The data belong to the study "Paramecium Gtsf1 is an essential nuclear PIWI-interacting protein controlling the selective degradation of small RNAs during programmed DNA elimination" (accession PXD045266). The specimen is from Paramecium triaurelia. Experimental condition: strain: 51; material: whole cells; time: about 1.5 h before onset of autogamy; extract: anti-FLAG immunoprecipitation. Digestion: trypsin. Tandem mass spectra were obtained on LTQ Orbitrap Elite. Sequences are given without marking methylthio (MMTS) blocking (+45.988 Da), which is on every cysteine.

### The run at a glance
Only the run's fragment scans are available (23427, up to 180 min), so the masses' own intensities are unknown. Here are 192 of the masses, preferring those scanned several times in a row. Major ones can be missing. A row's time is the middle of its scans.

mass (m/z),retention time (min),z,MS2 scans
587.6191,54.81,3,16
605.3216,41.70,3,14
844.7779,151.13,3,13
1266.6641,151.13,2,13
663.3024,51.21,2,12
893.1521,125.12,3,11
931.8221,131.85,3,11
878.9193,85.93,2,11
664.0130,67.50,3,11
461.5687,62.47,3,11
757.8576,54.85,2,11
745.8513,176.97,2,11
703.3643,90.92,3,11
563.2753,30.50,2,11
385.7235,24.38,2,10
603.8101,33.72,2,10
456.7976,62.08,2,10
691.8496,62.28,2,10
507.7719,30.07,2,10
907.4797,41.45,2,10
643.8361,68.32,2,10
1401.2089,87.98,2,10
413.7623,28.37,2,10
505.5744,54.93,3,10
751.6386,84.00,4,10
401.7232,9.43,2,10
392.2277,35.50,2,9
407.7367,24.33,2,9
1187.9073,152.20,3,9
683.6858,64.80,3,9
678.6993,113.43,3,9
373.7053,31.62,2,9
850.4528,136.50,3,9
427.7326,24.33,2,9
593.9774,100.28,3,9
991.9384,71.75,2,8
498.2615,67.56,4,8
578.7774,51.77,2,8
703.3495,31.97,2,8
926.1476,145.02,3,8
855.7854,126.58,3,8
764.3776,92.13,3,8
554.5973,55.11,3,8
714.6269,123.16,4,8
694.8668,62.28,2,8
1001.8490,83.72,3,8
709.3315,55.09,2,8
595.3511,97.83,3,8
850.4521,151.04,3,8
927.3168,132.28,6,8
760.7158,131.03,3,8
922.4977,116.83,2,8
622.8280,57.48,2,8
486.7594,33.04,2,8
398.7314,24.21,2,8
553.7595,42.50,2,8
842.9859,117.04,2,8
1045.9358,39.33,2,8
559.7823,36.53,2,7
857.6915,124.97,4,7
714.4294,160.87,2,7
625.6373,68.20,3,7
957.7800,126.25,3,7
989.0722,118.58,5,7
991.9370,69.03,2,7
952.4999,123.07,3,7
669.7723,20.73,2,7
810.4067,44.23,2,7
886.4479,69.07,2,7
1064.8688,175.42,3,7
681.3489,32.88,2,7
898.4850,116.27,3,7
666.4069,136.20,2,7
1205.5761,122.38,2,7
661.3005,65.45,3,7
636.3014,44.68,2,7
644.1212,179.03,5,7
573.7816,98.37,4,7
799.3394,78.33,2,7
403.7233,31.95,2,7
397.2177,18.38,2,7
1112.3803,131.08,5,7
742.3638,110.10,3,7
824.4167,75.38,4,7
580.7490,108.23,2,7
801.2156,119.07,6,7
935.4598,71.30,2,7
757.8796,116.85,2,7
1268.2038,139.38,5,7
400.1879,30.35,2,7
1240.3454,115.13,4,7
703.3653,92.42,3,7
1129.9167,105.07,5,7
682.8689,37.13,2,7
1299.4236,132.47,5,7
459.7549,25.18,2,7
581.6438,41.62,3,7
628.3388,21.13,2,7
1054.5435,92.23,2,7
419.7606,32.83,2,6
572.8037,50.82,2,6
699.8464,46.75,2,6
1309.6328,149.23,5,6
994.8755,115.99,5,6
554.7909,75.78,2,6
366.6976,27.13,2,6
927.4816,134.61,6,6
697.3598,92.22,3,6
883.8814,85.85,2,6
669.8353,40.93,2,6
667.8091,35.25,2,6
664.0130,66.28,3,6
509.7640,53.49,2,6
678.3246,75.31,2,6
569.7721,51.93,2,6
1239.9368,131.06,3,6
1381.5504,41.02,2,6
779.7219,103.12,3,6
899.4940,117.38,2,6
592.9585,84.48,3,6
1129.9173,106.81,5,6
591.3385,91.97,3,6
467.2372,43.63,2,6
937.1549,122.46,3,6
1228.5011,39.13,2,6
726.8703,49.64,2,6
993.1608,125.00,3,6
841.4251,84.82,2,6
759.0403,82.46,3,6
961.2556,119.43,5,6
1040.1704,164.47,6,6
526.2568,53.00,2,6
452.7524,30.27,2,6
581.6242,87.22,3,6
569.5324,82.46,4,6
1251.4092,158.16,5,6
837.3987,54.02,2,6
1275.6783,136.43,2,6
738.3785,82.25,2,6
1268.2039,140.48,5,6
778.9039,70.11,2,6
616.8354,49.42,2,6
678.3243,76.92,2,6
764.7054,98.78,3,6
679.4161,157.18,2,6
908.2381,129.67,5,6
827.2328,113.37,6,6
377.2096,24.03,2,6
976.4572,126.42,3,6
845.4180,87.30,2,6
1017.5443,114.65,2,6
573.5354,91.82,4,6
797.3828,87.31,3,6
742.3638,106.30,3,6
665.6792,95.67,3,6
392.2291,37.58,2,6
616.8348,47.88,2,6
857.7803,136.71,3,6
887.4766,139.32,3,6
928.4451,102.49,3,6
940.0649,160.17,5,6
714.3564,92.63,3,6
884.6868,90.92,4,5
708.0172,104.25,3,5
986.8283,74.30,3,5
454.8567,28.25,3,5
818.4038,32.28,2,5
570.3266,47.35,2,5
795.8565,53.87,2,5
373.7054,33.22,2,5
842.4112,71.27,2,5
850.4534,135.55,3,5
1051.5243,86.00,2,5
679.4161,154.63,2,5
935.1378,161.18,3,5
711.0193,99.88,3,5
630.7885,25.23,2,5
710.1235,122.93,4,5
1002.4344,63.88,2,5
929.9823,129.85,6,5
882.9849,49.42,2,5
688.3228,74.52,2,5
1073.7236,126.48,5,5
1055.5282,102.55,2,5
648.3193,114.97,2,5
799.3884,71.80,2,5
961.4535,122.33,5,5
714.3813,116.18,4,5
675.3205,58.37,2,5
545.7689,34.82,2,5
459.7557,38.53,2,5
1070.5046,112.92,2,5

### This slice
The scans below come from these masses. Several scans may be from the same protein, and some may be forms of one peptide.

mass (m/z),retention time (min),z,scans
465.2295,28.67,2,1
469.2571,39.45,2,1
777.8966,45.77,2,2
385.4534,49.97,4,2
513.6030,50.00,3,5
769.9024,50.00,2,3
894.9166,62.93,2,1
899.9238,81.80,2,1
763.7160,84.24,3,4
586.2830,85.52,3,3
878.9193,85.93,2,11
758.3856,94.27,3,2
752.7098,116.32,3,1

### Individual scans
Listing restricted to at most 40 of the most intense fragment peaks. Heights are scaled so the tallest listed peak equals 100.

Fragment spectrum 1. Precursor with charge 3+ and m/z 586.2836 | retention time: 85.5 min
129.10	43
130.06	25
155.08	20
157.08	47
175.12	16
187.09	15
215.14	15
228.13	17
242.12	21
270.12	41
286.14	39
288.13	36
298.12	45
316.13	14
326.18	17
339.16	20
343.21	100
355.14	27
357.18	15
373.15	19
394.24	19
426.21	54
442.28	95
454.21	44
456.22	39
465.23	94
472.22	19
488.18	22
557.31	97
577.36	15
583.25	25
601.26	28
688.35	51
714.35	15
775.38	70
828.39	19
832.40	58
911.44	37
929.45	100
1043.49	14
ID: EWGVEINPGSMDVPAR
Confidence: 99%
Fragment assignments: 343.21 -> y3+ | 929.45 -> y9+ | 557.31 -> y5+ | 442.28 -> y4+ | 465.23 -> y9++ | 775.38 -> y7+ | 832.40 -> y8+ | 688.35 -> y6+ | 298.12 -> b2-H2O+ | 454.21 -> b4-H2O+ | 456.22 -> y9-H2O++ | 911.44 -> y9-H2O+ | 288.13 -> a2+ | 601.26 -> b5+ | 355.14 -> b3-H2O+ | 583.25 -> b5-H2O+ | 488.18 -> internal PGSMD | 339.16 -> internal EIN-H2O | 155.08 -> internal PG | 472.22 -> b4+ | 828.39 -> b7+ | 373.15 -> b3+ | 228.13 -> internal IN | 175.12 -> y1+ | 714.35 -> b6+ | 357.18 -> internal EIN | 316.13 -> b2+ | 1043.49 -> y10+

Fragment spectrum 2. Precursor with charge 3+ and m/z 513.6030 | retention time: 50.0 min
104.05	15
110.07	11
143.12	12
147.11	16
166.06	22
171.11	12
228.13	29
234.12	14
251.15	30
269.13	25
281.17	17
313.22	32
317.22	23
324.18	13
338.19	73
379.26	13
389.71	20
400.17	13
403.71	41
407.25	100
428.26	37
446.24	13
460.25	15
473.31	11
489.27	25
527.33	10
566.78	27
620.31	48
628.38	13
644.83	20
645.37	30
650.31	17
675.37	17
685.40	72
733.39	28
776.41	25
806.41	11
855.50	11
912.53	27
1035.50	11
ID: RIHPGNMLMGN[Deamidated]GLK
Confidence: 98%
Fragment assignments: 407.25 -> b3+ | 338.19 -> b6++ | 620.31 -> y6+ | 403.71 -> b7++ | 251.15 -> internal IH | 733.39 -> y7+ | 566.78 -> y11++ | 489.27 -> y5+ | 317.22 -> y3+ | 675.37 -> b6+ | 281.17 -> b5++ | 147.11 -> y1+ | 104.05 -> imm. M | 460.25 -> b8++ | 400.17 -> internal PGNM | 379.26 -> a3+ | 143.12 -> internal GL-CO | 171.11 -> internal GL | 1035.50 -> y10+ | 806.41 -> b7+ | 110.07 -> imm. H

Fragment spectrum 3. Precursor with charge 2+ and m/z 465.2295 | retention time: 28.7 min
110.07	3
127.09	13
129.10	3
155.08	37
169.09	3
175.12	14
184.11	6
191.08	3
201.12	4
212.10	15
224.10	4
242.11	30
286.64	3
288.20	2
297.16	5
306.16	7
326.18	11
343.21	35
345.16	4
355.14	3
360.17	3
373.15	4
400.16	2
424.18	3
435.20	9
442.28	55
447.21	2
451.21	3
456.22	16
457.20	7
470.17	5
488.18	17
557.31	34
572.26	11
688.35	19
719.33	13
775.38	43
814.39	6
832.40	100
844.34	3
Compared with scan 1, this peptide measures about 827.38 Da lighter. Shared peaks include that scan's y1+, y3+, y4+, y5+, y6+, y7+ and y8+.
ID: PGSMDVPAR
Confidence: 99%
Fragment assignments: 832.40 -> y8+ | 442.28 -> y4+ | 775.38 -> y7+ | 155.08 -> b2+ | 343.21 -> y3+ | 557.31 -> y5+ | 242.11 -> b3+ | 688.35 -> y6+ | 488.18 -> b5+ | 456.22 -> parent-H2O++ | 175.12 -> y1+ | 127.09 -> a2+ | 326.18 -> y3-NH3+ | 814.39 -> y8-H2O+ | 470.17 -> b5-H2O+ | 373.15 -> b4+ | 345.16 -> a4+ | 224.10 -> b3-H2O+ | 355.14 -> b4-H2O+

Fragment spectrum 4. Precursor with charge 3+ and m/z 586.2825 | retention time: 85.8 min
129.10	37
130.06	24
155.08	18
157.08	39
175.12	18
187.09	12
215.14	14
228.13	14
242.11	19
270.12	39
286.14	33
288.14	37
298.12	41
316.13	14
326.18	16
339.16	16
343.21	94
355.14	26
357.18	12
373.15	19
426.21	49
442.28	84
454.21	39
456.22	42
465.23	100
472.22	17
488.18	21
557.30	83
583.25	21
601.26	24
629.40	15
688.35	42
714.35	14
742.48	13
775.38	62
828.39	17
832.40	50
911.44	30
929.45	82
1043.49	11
Same precursor as scan 1 and at about the same time. The peaks in common include that scan's y4+, y5+, y6+, y7+, y8+, y9+, y9++ and y10+.
ID: EWGVEINPGSMDVPAR
Confidence: 99%
Fragment assignments: 465.23 -> y9++ | 343.21 -> y3+ | 442.28 -> y4+ | 557.30 -> y5+ | 929.45 -> y9+ | 775.38 -> y7+ | 832.40 -> y8+ | 688.35 -> y6+ | 456.22 -> y9-H2O++ | 298.12 -> b2-H2O+ | 454.21 -> b4-H2O+ | 286.14 -> internal GVE | 911.44 -> y9-H2O+ | 355.14 -> b3-H2O+ | 601.26 -> b5+ | 583.25 -> b5-H2O+ | 488.18 -> internal PGSMD | 373.15 -> b3+ | 242.11 -> internal PGS | 175.12 -> y1+ | 155.08 -> internal PG | 472.22 -> b4+ | 828.39 -> b7+ | 339.16 -> internal EIN-H2O | 228.13 -> internal IN | 316.13 -> b2+ | 714.35 -> b6+ | 357.18 -> internal EIN | 1043.49 -> y10+

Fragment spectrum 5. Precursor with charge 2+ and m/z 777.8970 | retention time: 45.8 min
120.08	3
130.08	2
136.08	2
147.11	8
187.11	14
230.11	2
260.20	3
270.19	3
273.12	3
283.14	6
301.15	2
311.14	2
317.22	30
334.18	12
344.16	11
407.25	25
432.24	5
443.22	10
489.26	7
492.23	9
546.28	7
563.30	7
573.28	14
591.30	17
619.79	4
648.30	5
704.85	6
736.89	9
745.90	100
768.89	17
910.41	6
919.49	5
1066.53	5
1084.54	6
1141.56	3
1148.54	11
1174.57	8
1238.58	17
Against scan 2, this peptide measures about 15.99 Da heavier. Recurring here: scan 2's b3+, y1+, y3+ and y5+.
ID: RIHPGNMLM[Oxidation]GN[Deamidated]GLK
Confidence: 80%
Runners-up: RIHPGNM[Oxidation]LMGN[Deamidated]GLK - 10%; RIHP[Oxidation]GNMLMGN[Deamidated]GLK - 5%
Fragment assignments for the leading candidate: 745.90 -> parent-CH4SO++ | 317.22 -> y3+ | 407.25 -> b3+ | 768.89 -> parent-H2O++ | 1238.58 -> b11+ | 1148.54 -> y11+ | 1174.57 -> b11-CH4SO+ | 147.11 -> y1+ | 489.26 -> y5+ | 704.85 -> b13++ | 1084.54 -> y11-CH4SO+ | 919.49 -> b8+ | 648.30 -> b12++ | 1066.53 -> b9+ | 432.24 -> y4+ | 619.79 -> b11++ | 260.20 -> y2+ | 270.19 -> b2+

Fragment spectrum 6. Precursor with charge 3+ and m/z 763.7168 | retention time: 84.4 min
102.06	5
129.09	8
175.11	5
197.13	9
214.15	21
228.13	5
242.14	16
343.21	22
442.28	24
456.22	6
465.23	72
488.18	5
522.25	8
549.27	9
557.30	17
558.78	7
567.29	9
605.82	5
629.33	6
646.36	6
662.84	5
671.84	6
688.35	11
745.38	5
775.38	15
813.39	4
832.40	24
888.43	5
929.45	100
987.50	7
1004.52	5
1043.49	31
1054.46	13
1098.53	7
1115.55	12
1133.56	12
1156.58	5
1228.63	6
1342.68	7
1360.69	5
Compared with scan 1, the neutral mass is about 532.30 Da heavier. Shared peaks include that scan's y4+, y5+, y6+, y7+, y8+, y9+, y9++ and y10+. Shifted by that mass: that scan's b4+ to 1004.52 (b8+ here), b5+ to 1133.56 (b9+ here), b7+ to 1360.69 (b11+ here).
ID: QIFKEW[Oxidation]GVEINPGSMDVPAR
Confidence: 75%
Fragment assignments: 929.45 -> y9+ | 465.23 -> y9++ | 1043.49 -> y10+ | 442.28 -> y4+ | 832.40 -> y8+ | 343.21 -> y3+ | 214.15 -> a2+ | 557.30 -> y5+ | 775.38 -> y7+ | 1133.56 -> b9+ | 1115.55 -> b9-H2O+ | 688.35 -> y6+ | 567.29 -> b9++ | 197.13 -> internal VP | 522.25 -> y10++ | 987.50 -> b8-NH3+ | 1342.68 -> b11-H2O+ | 671.84 -> b11-H2O++ | 456.22 -> y9-H2O++ | 629.33 -> b5-NH3+ | 646.36 -> b5+ | 1228.63 -> b10-H2O+ | 1004.52 -> b8+ | 228.13 -> internal IN | 888.43 -> b7-NH3+ | 1360.69 -> b11+ | 488.18 -> internal PGSMD | 102.06 -> imm. E | 1156.58 -> y11+ | 813.39 -> y15-H2O++

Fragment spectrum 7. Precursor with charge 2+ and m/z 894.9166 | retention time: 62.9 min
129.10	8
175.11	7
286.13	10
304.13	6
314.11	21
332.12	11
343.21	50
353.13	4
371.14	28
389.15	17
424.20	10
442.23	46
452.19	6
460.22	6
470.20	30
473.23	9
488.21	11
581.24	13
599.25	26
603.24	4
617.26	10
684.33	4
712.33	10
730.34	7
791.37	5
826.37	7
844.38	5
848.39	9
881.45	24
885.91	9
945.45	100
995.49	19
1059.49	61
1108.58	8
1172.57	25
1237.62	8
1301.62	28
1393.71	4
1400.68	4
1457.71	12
ID: EW[Oxidation]GVEINPGSM[Oxidation]DVPAR
Confidence: 75%
Fragment assignments: 945.45 -> y9+ | 1059.49 -> y10+ | 343.21 -> y3+ | 470.20 -> b4-H2O+ | 1301.62 -> y12+ | 371.14 -> b3-H2O+ | 599.25 -> b5-H2O+ | 1172.57 -> y11+ | 881.45 -> y9-CH4SO+ | 314.11 -> b2-H2O+ | 995.49 -> y10-CH4SO+ | 389.15 -> b3+ | 1457.71 -> y14+ | 332.12 -> b2+ | 488.21 -> b4+ | 617.26 -> b5+ | 712.33 -> b6-H2O+ | 473.23 -> y9++ | 885.91 -> parent-H2O++ | 848.39 -> y8+ | 1237.62 -> y12-CH4SO+ | 1108.58 -> y11-CH4SO+ | 826.37 -> b7-H2O+ | 730.34 -> b6+ | 460.22 -> a4+ | 304.13 -> a2+ | 844.38 -> b7+ | 791.37 -> y7+ | 1393.71 -> y14-CH4SO+ | 603.24 -> internal PGSM[Oxidation]DV | 1400.68 -> y13+

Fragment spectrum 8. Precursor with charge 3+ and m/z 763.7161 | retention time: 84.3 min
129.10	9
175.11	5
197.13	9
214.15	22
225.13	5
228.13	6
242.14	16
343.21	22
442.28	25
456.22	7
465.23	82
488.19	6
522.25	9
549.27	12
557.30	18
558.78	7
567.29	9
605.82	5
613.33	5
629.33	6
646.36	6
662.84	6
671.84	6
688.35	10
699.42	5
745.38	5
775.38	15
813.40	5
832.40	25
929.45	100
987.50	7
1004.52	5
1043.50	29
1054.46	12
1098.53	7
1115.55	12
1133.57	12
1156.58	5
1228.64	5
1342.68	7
Compared with scan 1, this peptide measures about 532.30 Da heavier. Shared peaks include scan 1's y4+, y5+, y6+, y7+, y8+, y9+, y9++ and y10+. Moved by the same mass: scan 1's b4+ to 1004.52 (b8+ here), b5+ to 1133.57 (b9+ here).
ID: QIFKEW[Oxidation]GVEINPGSMDVPAR
Confidence: 70%
Fragment assignments: 929.45 -> y9+ | 465.23 -> y9++ | 1043.50 -> y10+ | 442.28 -> y4+ | 832.40 -> y8+ | 343.21 -> y3+ | 214.15 -> a2+ | 557.30 -> y5+ | 775.38 -> y7+ | 1115.55 -> b9-H2O+ | 1133.57 -> b9+ | 688.35 -> y6+ | 567.29 -> b9++ | 522.25 -> y10++ | 197.13 -> internal VP | 456.22 -> y9-H2O++ | 987.50 -> b8-NH3+ | 1342.68 -> b11-H2O+ | 671.84 -> b11-H2O++ | 629.33 -> b5-NH3+ | 228.13 -> internal IN | 646.36 -> b5+ | 1004.52 -> b8+ | 1228.64 -> b10-H2O+ | 225.13 -> b2-NH3+ | 813.40 -> y15-H2O++ | 1156.58 -> y11+

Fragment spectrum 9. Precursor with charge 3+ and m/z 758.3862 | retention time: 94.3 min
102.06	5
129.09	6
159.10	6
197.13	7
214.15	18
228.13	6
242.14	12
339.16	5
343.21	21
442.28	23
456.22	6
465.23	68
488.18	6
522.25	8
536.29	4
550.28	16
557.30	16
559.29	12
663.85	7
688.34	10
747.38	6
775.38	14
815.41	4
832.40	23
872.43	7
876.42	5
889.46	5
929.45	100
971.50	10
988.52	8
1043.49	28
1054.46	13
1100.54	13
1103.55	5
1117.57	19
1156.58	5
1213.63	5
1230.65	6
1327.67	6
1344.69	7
Against scan 1, this peptide measures about 516.31 Da heavier. Shared peaks include that scan's y4+, y5+, y6+, y7+, y8+, y9+, y9++ and y10+. Moved by the same mass: scan 1's b3+ to 889.46 (b7+ here), b4+ to 988.52 (b8+ here), b5+ to 1117.57 (b9+ here), b6+ to 1230.65 (b10+ here), b7+ to 1344.69 (b11+ here).
ID: QIFKEWGVEINPGSMDVPAR
Confidence: 99%
Fragment assignments: 929.45 -> y9+ | 465.23 -> y9++ | 1043.49 -> y10+ | 832.40 -> y8+ | 442.28 -> y4+ | 343.21 -> y3+ | 1117.57 -> b9+ | 214.15 -> a2+ | 550.28 -> b9-H2O++ | 557.30 -> y5+ | 775.38 -> y7+ | 1100.54 -> b9-NH3+ | 559.29 -> b9++ | 688.34 -> y6+ | 971.50 -> b8-NH3+ | 988.52 -> b8+ | 522.25 -> y10++ | 663.85 -> b11-H2O++ | 197.13 -> internal VP | 872.43 -> b7-NH3+ | 1344.69 -> b11+ | 1230.65 -> b10+ | 1327.67 -> b11-NH3+ | 456.22 -> y9-H2O++ | 488.18 -> internal PGSMD | 228.13 -> internal IN | 889.46 -> b7+ | 1156.58 -> y11+ | 1213.63 -> b10-NH3+ | 102.06 -> imm. E | 815.41 -> b6-NH3+

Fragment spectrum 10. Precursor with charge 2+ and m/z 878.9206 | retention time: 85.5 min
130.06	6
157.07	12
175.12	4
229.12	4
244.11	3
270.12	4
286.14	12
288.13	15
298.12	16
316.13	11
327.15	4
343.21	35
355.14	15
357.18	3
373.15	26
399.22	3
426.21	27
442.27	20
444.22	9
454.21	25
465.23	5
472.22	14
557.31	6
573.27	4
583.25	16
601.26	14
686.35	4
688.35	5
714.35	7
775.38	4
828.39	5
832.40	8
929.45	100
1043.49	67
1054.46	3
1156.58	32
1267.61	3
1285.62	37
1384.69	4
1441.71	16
Same neutral mass as scan 4, at another charge and at about the same time. Shared peaks include scan 4's y4+, y5+, y6+, y7+, y8+, y9+, y9++ and y10+.
ID: EWGVEINPGSMDVPAR
Confidence: 99%
Fragment assignments: 929.45 -> y9+ | 1043.49 -> y10+ | 1285.62 -> y12+ | 343.21 -> y3+ | 1156.58 -> y11+ | 373.15 -> b3+ | 454.21 -> b4-H2O+ | 442.27 -> y4+ | 1441.71 -> y14+ | 583.25 -> b5-H2O+ | 298.12 -> b2-H2O+ | 355.14 -> b3-H2O+ | 288.13 -> a2+ | 472.22 -> b4+ | 601.26 -> b5+ | 286.14 -> internal GVE | 316.13 -> b2+ | 444.22 -> a4+ | 832.40 -> y8+ | 714.35 -> b6+ | 557.31 -> y5+ | 828.39 -> b7+ | 465.23 -> y9++ | 688.35 -> y6+ | 1384.69 -> y13+ | 775.38 -> y7+ | 229.12 -> internal VE | 686.35 -> a6+ | 573.27 -> a5+ | 357.18 -> internal EIN | 244.11 -> internal WG | 1267.61 -> y12-H2O+

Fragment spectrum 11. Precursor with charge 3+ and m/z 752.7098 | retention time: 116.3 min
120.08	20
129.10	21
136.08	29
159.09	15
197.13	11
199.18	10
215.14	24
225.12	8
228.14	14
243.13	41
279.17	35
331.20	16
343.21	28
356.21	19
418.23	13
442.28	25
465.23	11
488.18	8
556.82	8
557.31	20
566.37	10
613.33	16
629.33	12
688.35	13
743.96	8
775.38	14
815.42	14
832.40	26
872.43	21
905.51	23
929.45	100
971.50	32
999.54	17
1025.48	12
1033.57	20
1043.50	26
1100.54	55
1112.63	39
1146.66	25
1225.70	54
Compared with scan 9, the neutral mass is about 17.03 Da lighter. Shared peaks include scan 9's y4+, y5+, y6+, y7+, y8+, y9+, y9++ and y10+. Moved by the same mass: that scan's b7+ to 872.43, b8+ to 971.50, b9+ to 1100.54.
ID: [Gln->pyro-Glu]-QIFKEWGVEINPGSMDVPAR
Confidence: 99%
Fragment assignments: 929.45 -> y9+ | 1100.54 -> b9+ | 243.13 -> internal EI | 971.50 -> b8+ | 343.21 -> y3+ | 832.40 -> y8+ | 1043.50 -> y10+ | 442.28 -> y4+ | 215.14 -> internal EI-CO | 872.43 -> b7+ | 120.08 -> imm. F | 557.31 -> y5+ | 159.09 -> imm. W | 815.42 -> b6+ | 775.38 -> y7+ | 688.35 -> y6+ | 1025.48 -> y10-H2O+ | 629.33 -> b5+ | 197.13 -> a2+ | 465.23 -> y9++ | 488.18 -> internal PGSMD | 225.12 -> b2+

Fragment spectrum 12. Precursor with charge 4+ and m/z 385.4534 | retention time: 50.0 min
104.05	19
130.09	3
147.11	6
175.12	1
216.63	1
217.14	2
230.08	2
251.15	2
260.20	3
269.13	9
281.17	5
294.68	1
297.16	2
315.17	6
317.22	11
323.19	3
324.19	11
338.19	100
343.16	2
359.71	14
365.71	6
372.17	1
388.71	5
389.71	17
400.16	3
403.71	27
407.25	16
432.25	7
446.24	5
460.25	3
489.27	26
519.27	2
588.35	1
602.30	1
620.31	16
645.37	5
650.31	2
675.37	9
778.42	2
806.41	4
Same neutral mass as scan 2, at another charge and at about the same time. Shared peaks include that scan's b6++, b7+, b7++, b8++, y1+, y3+, y5+ and y6+.
ID: RIHPGNMLMGN[Deamidated]GLK
Confidence: 99%
Fragment assignments: 338.19 -> b6++ | 403.71 -> b7++ | 489.27 -> y5+ | 104.05 -> imm. M | 620.31 -> y6+ | 407.25 -> b3+ | 317.22 -> y3+ | 675.37 -> b6+ | 269.13 -> internal PGN | 432.25 -> y4+ | 147.11 -> y1+ | 281.17 -> b5++ | 806.41 -> b7+ | 260.20 -> y2+ | 130.09 -> y1-NH3+ | 460.25 -> b8++ | 400.16 -> internal PGNM | 230.08 -> internal GN[Deamidated]G | 251.15 -> internal IH | 778.42 -> a7+ | 343.16 -> internal GN[Deamidated]GL | 216.63 -> y4++

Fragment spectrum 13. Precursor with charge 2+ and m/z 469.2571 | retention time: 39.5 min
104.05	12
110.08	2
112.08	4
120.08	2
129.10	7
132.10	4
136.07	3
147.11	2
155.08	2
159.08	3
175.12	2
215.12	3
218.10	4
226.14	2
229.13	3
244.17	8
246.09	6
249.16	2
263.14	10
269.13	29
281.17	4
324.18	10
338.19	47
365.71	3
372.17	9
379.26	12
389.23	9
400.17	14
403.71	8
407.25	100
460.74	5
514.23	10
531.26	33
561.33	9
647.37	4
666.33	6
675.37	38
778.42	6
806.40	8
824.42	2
Compared with scan 12, the neutral mass is about 601.28 Da lighter. Shared peaks include that scan's b3+, b5++, b6+, b6++, b7+ and b7++.
ID: RIHPGNML
Confidence: 90%
Fragment assignments: 407.25 -> b3+ | 338.19 -> b6++ | 675.37 -> b6+ | 531.26 -> y5+ | 400.17 -> internal PGNM | 104.05 -> imm. M | 379.26 -> a3+ | 263.14 -> y2+ | 514.23 -> y5-NH3+ | 561.33 -> b5+ | 403.71 -> b7++ | 806.40 -> b7+ | 246.09 -> internal NM | 778.42 -> a7+ | 460.74 -> parent-NH3++ | 281.17 -> b5++ | 132.10 -> y1+ | 218.10 -> internal NM-CO | 647.37 -> a6+ | 155.08 -> internal PG

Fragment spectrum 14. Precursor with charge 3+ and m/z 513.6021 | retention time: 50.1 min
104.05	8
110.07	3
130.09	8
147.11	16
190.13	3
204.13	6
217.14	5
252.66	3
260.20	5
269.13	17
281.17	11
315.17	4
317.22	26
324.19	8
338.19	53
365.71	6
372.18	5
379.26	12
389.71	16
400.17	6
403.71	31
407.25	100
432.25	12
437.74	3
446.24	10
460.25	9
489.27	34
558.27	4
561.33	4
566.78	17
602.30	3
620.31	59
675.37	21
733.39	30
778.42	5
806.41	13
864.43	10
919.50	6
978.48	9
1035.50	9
Same neutral mass as scan 12, at another charge and at about the same time. Shared peaks include that scan's b7++, b8++, y1+, y2+, y3+, y4+, y5+ and y6+.
ID: RIHPGNMLMGN[Deamidated]GLK
Confidence: 99%
Fragment assignments: 407.25 -> b3+ | 620.31 -> y6+ | 338.19 -> b6++ | 489.27 -> y5+ | 403.71 -> b7++ | 733.39 -> y7+ | 317.22 -> y3+ | 675.37 -> b6+ | 566.78 -> y11++ | 147.11 -> y1+ | 806.41 -> b7+ | 379.26 -> a3+ | 432.25 -> y4+ | 281.17 -> b5++ | 864.43 -> y8+ | 460.25 -> b8++ | 1035.50 -> y10+ | 978.48 -> y9+ | 130.09 -> y1-NH3+ | 104.05 -> imm. M | 400.17 -> internal PGNM | 919.50 -> b8+ | 204.13 -> b3++ | 778.42 -> a7+ | 260.20 -> y2+ | 561.33 -> b5+ | 558.27 -> y11-NH3++ | 252.66 -> b4++ | 110.07 -> imm. H

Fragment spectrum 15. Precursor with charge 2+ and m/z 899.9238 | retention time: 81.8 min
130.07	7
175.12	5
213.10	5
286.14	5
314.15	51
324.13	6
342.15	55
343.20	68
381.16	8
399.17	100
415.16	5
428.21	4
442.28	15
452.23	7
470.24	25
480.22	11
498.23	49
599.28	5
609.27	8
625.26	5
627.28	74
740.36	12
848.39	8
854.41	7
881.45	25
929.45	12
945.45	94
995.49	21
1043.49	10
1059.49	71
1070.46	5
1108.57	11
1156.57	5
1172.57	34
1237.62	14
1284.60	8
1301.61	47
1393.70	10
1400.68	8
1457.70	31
ID: [Delta:H(2)C(2)]-EWGVEINPGSM[Oxidation]DVPAR
Confidence: 85%
Runners-up: [Delta:H(2)C(2)]-EWGVEINP[Oxidation]GSMDVPAR - 5%
Fragment assignments for the leading candidate: 399.17 -> b3+ | 945.45 -> y9+ | 627.28 -> b5+ | 1059.49 -> y10+ | 342.15 -> b2+ | 314.15 -> a2+ | 498.23 -> b4+ | 1301.61 -> y12+ | 1172.57 -> y11+ | 1457.70 -> y14+ | 881.45 -> y9-CH4SO+ | 470.24 -> a4+ | 995.49 -> y10-CH4SO+ | 442.28 -> y4+ | 1237.62 -> y12-CH4SO+ | 740.36 -> b6+ | 1108.57 -> y11-CH4SO+ | 480.22 -> b4-H2O+ | 1393.70 -> y14-CH4SO+ | 381.16 -> b3-H2O+ | 1400.68 -> y13+ | 609.27 -> b5-H2O+ | 848.39 -> y8+ | 854.41 -> b7+ | 324.13 -> b2-H2O+ | 175.12 -> y1+ | 286.14 -> internal GVE | 599.28 -> a5+

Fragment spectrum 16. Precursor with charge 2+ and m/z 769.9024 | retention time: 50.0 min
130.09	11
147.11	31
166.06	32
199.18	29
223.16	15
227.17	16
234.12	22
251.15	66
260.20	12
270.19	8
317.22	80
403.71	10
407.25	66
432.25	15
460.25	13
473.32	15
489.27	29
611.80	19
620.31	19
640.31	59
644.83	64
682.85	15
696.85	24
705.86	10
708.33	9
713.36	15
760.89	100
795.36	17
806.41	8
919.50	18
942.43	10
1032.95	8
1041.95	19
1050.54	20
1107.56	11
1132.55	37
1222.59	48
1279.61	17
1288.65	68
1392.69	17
Same neutral mass as scan 2, at another charge and at about the same time. Shared peaks include scan 2's b3+, b7+, b7++, b8++, y1+, y3+, y5+ and y6+.
ID: RIHPGNMLMGN[Deamidated]GLK
Confidence: 99%
Fragment assignments: 760.89 -> parent-H2O++ | 317.22 -> y3+ | 407.25 -> b3+ | 251.15 -> internal IH | 640.31 -> b12++ | 1222.59 -> b11+ | 1132.55 -> y11+ | 147.11 -> y1+ | 489.27 -> y5+ | 696.85 -> b13++ | 1050.54 -> b9+ | 611.80 -> b11++ | 620.31 -> y6+ | 919.50 -> b8+ | 1392.69 -> b13+ | 1279.61 -> b12+ | 223.16 -> internal IH-CO | 432.25 -> y4+ | 460.25 -> b8++ | 260.20 -> y2+ | 130.09 -> y1-NH3+ | 1107.56 -> b10+ | 403.71 -> b7++ | 806.41 -> b7+ | 270.19 -> b2+

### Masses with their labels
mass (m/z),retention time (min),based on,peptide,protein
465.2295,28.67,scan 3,PGSMDVPAR,Uncharacterized protein (A0A8S1VPL6)
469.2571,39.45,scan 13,RIHPGNML,Uncharacterized protein (A0A8S1VPL6)
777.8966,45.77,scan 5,RIHPGNMLM[Oxidation]GN[Deamidated]GLK (site uncertain),Uncharacterized protein (A0A8S1VPL6)
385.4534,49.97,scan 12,RIHPGNMLMGN[Deamidated]GLK,Uncharacterized protein (A0A8S1VPL6)
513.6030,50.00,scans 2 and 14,RIHPGNMLMGN[Deamidated]GLK,Uncharacterized protein (A0A8S1VPL6)
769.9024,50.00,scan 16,RIHPGNMLMGN[Deamidated]GLK,Uncharacterized protein (A0A8S1VPL6)
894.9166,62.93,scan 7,EW[Oxidation]GVEINPGSM[Oxidation]DVPAR (uncertain),"Uncharacterized protein (A0A8S1VPL6), if the peptide is right"
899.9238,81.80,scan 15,[Delta:H(2)C(2)]-EWGVEINPGSM[Oxidation]DVPAR (site uncertain),Uncharacterized protein (A0A8S1VPL6)
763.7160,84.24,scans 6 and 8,QIFKEW[Oxidation]GVEINPGSMDVPAR (uncertain),"Uncharacterized protein (A0A8S1VPL6), if the peptide is right"
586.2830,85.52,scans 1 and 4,EWGVEINPGSMDVPAR,Uncharacterized protein (A0A8S1VPL6)
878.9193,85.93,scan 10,EWGVEINPGSMDVPAR,Uncharacterized protein (A0A8S1VPL6)
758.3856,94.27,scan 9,QIFKEWGVEINPGSMDVPAR,Uncharacterized protein (A0A8S1VPL6)
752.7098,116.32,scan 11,[Gln->pyro-Glu]-QIFKEWGVEINPGSMDVPAR,Uncharacterized protein (A0A8S1VPL6)

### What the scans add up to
- Scans 1, 2, 3, 4, 5, 9, 10, 11, 12, 13, 14, 15 and 16: 5 peptides of Uncharacterized protein (POCTA_138.1.T0710179, A0A8S1VPL6, Paramecium octaurelia). These scans cover residues 331-364 of its 774 residues. Scans 6, 7 and 8 may belong here too.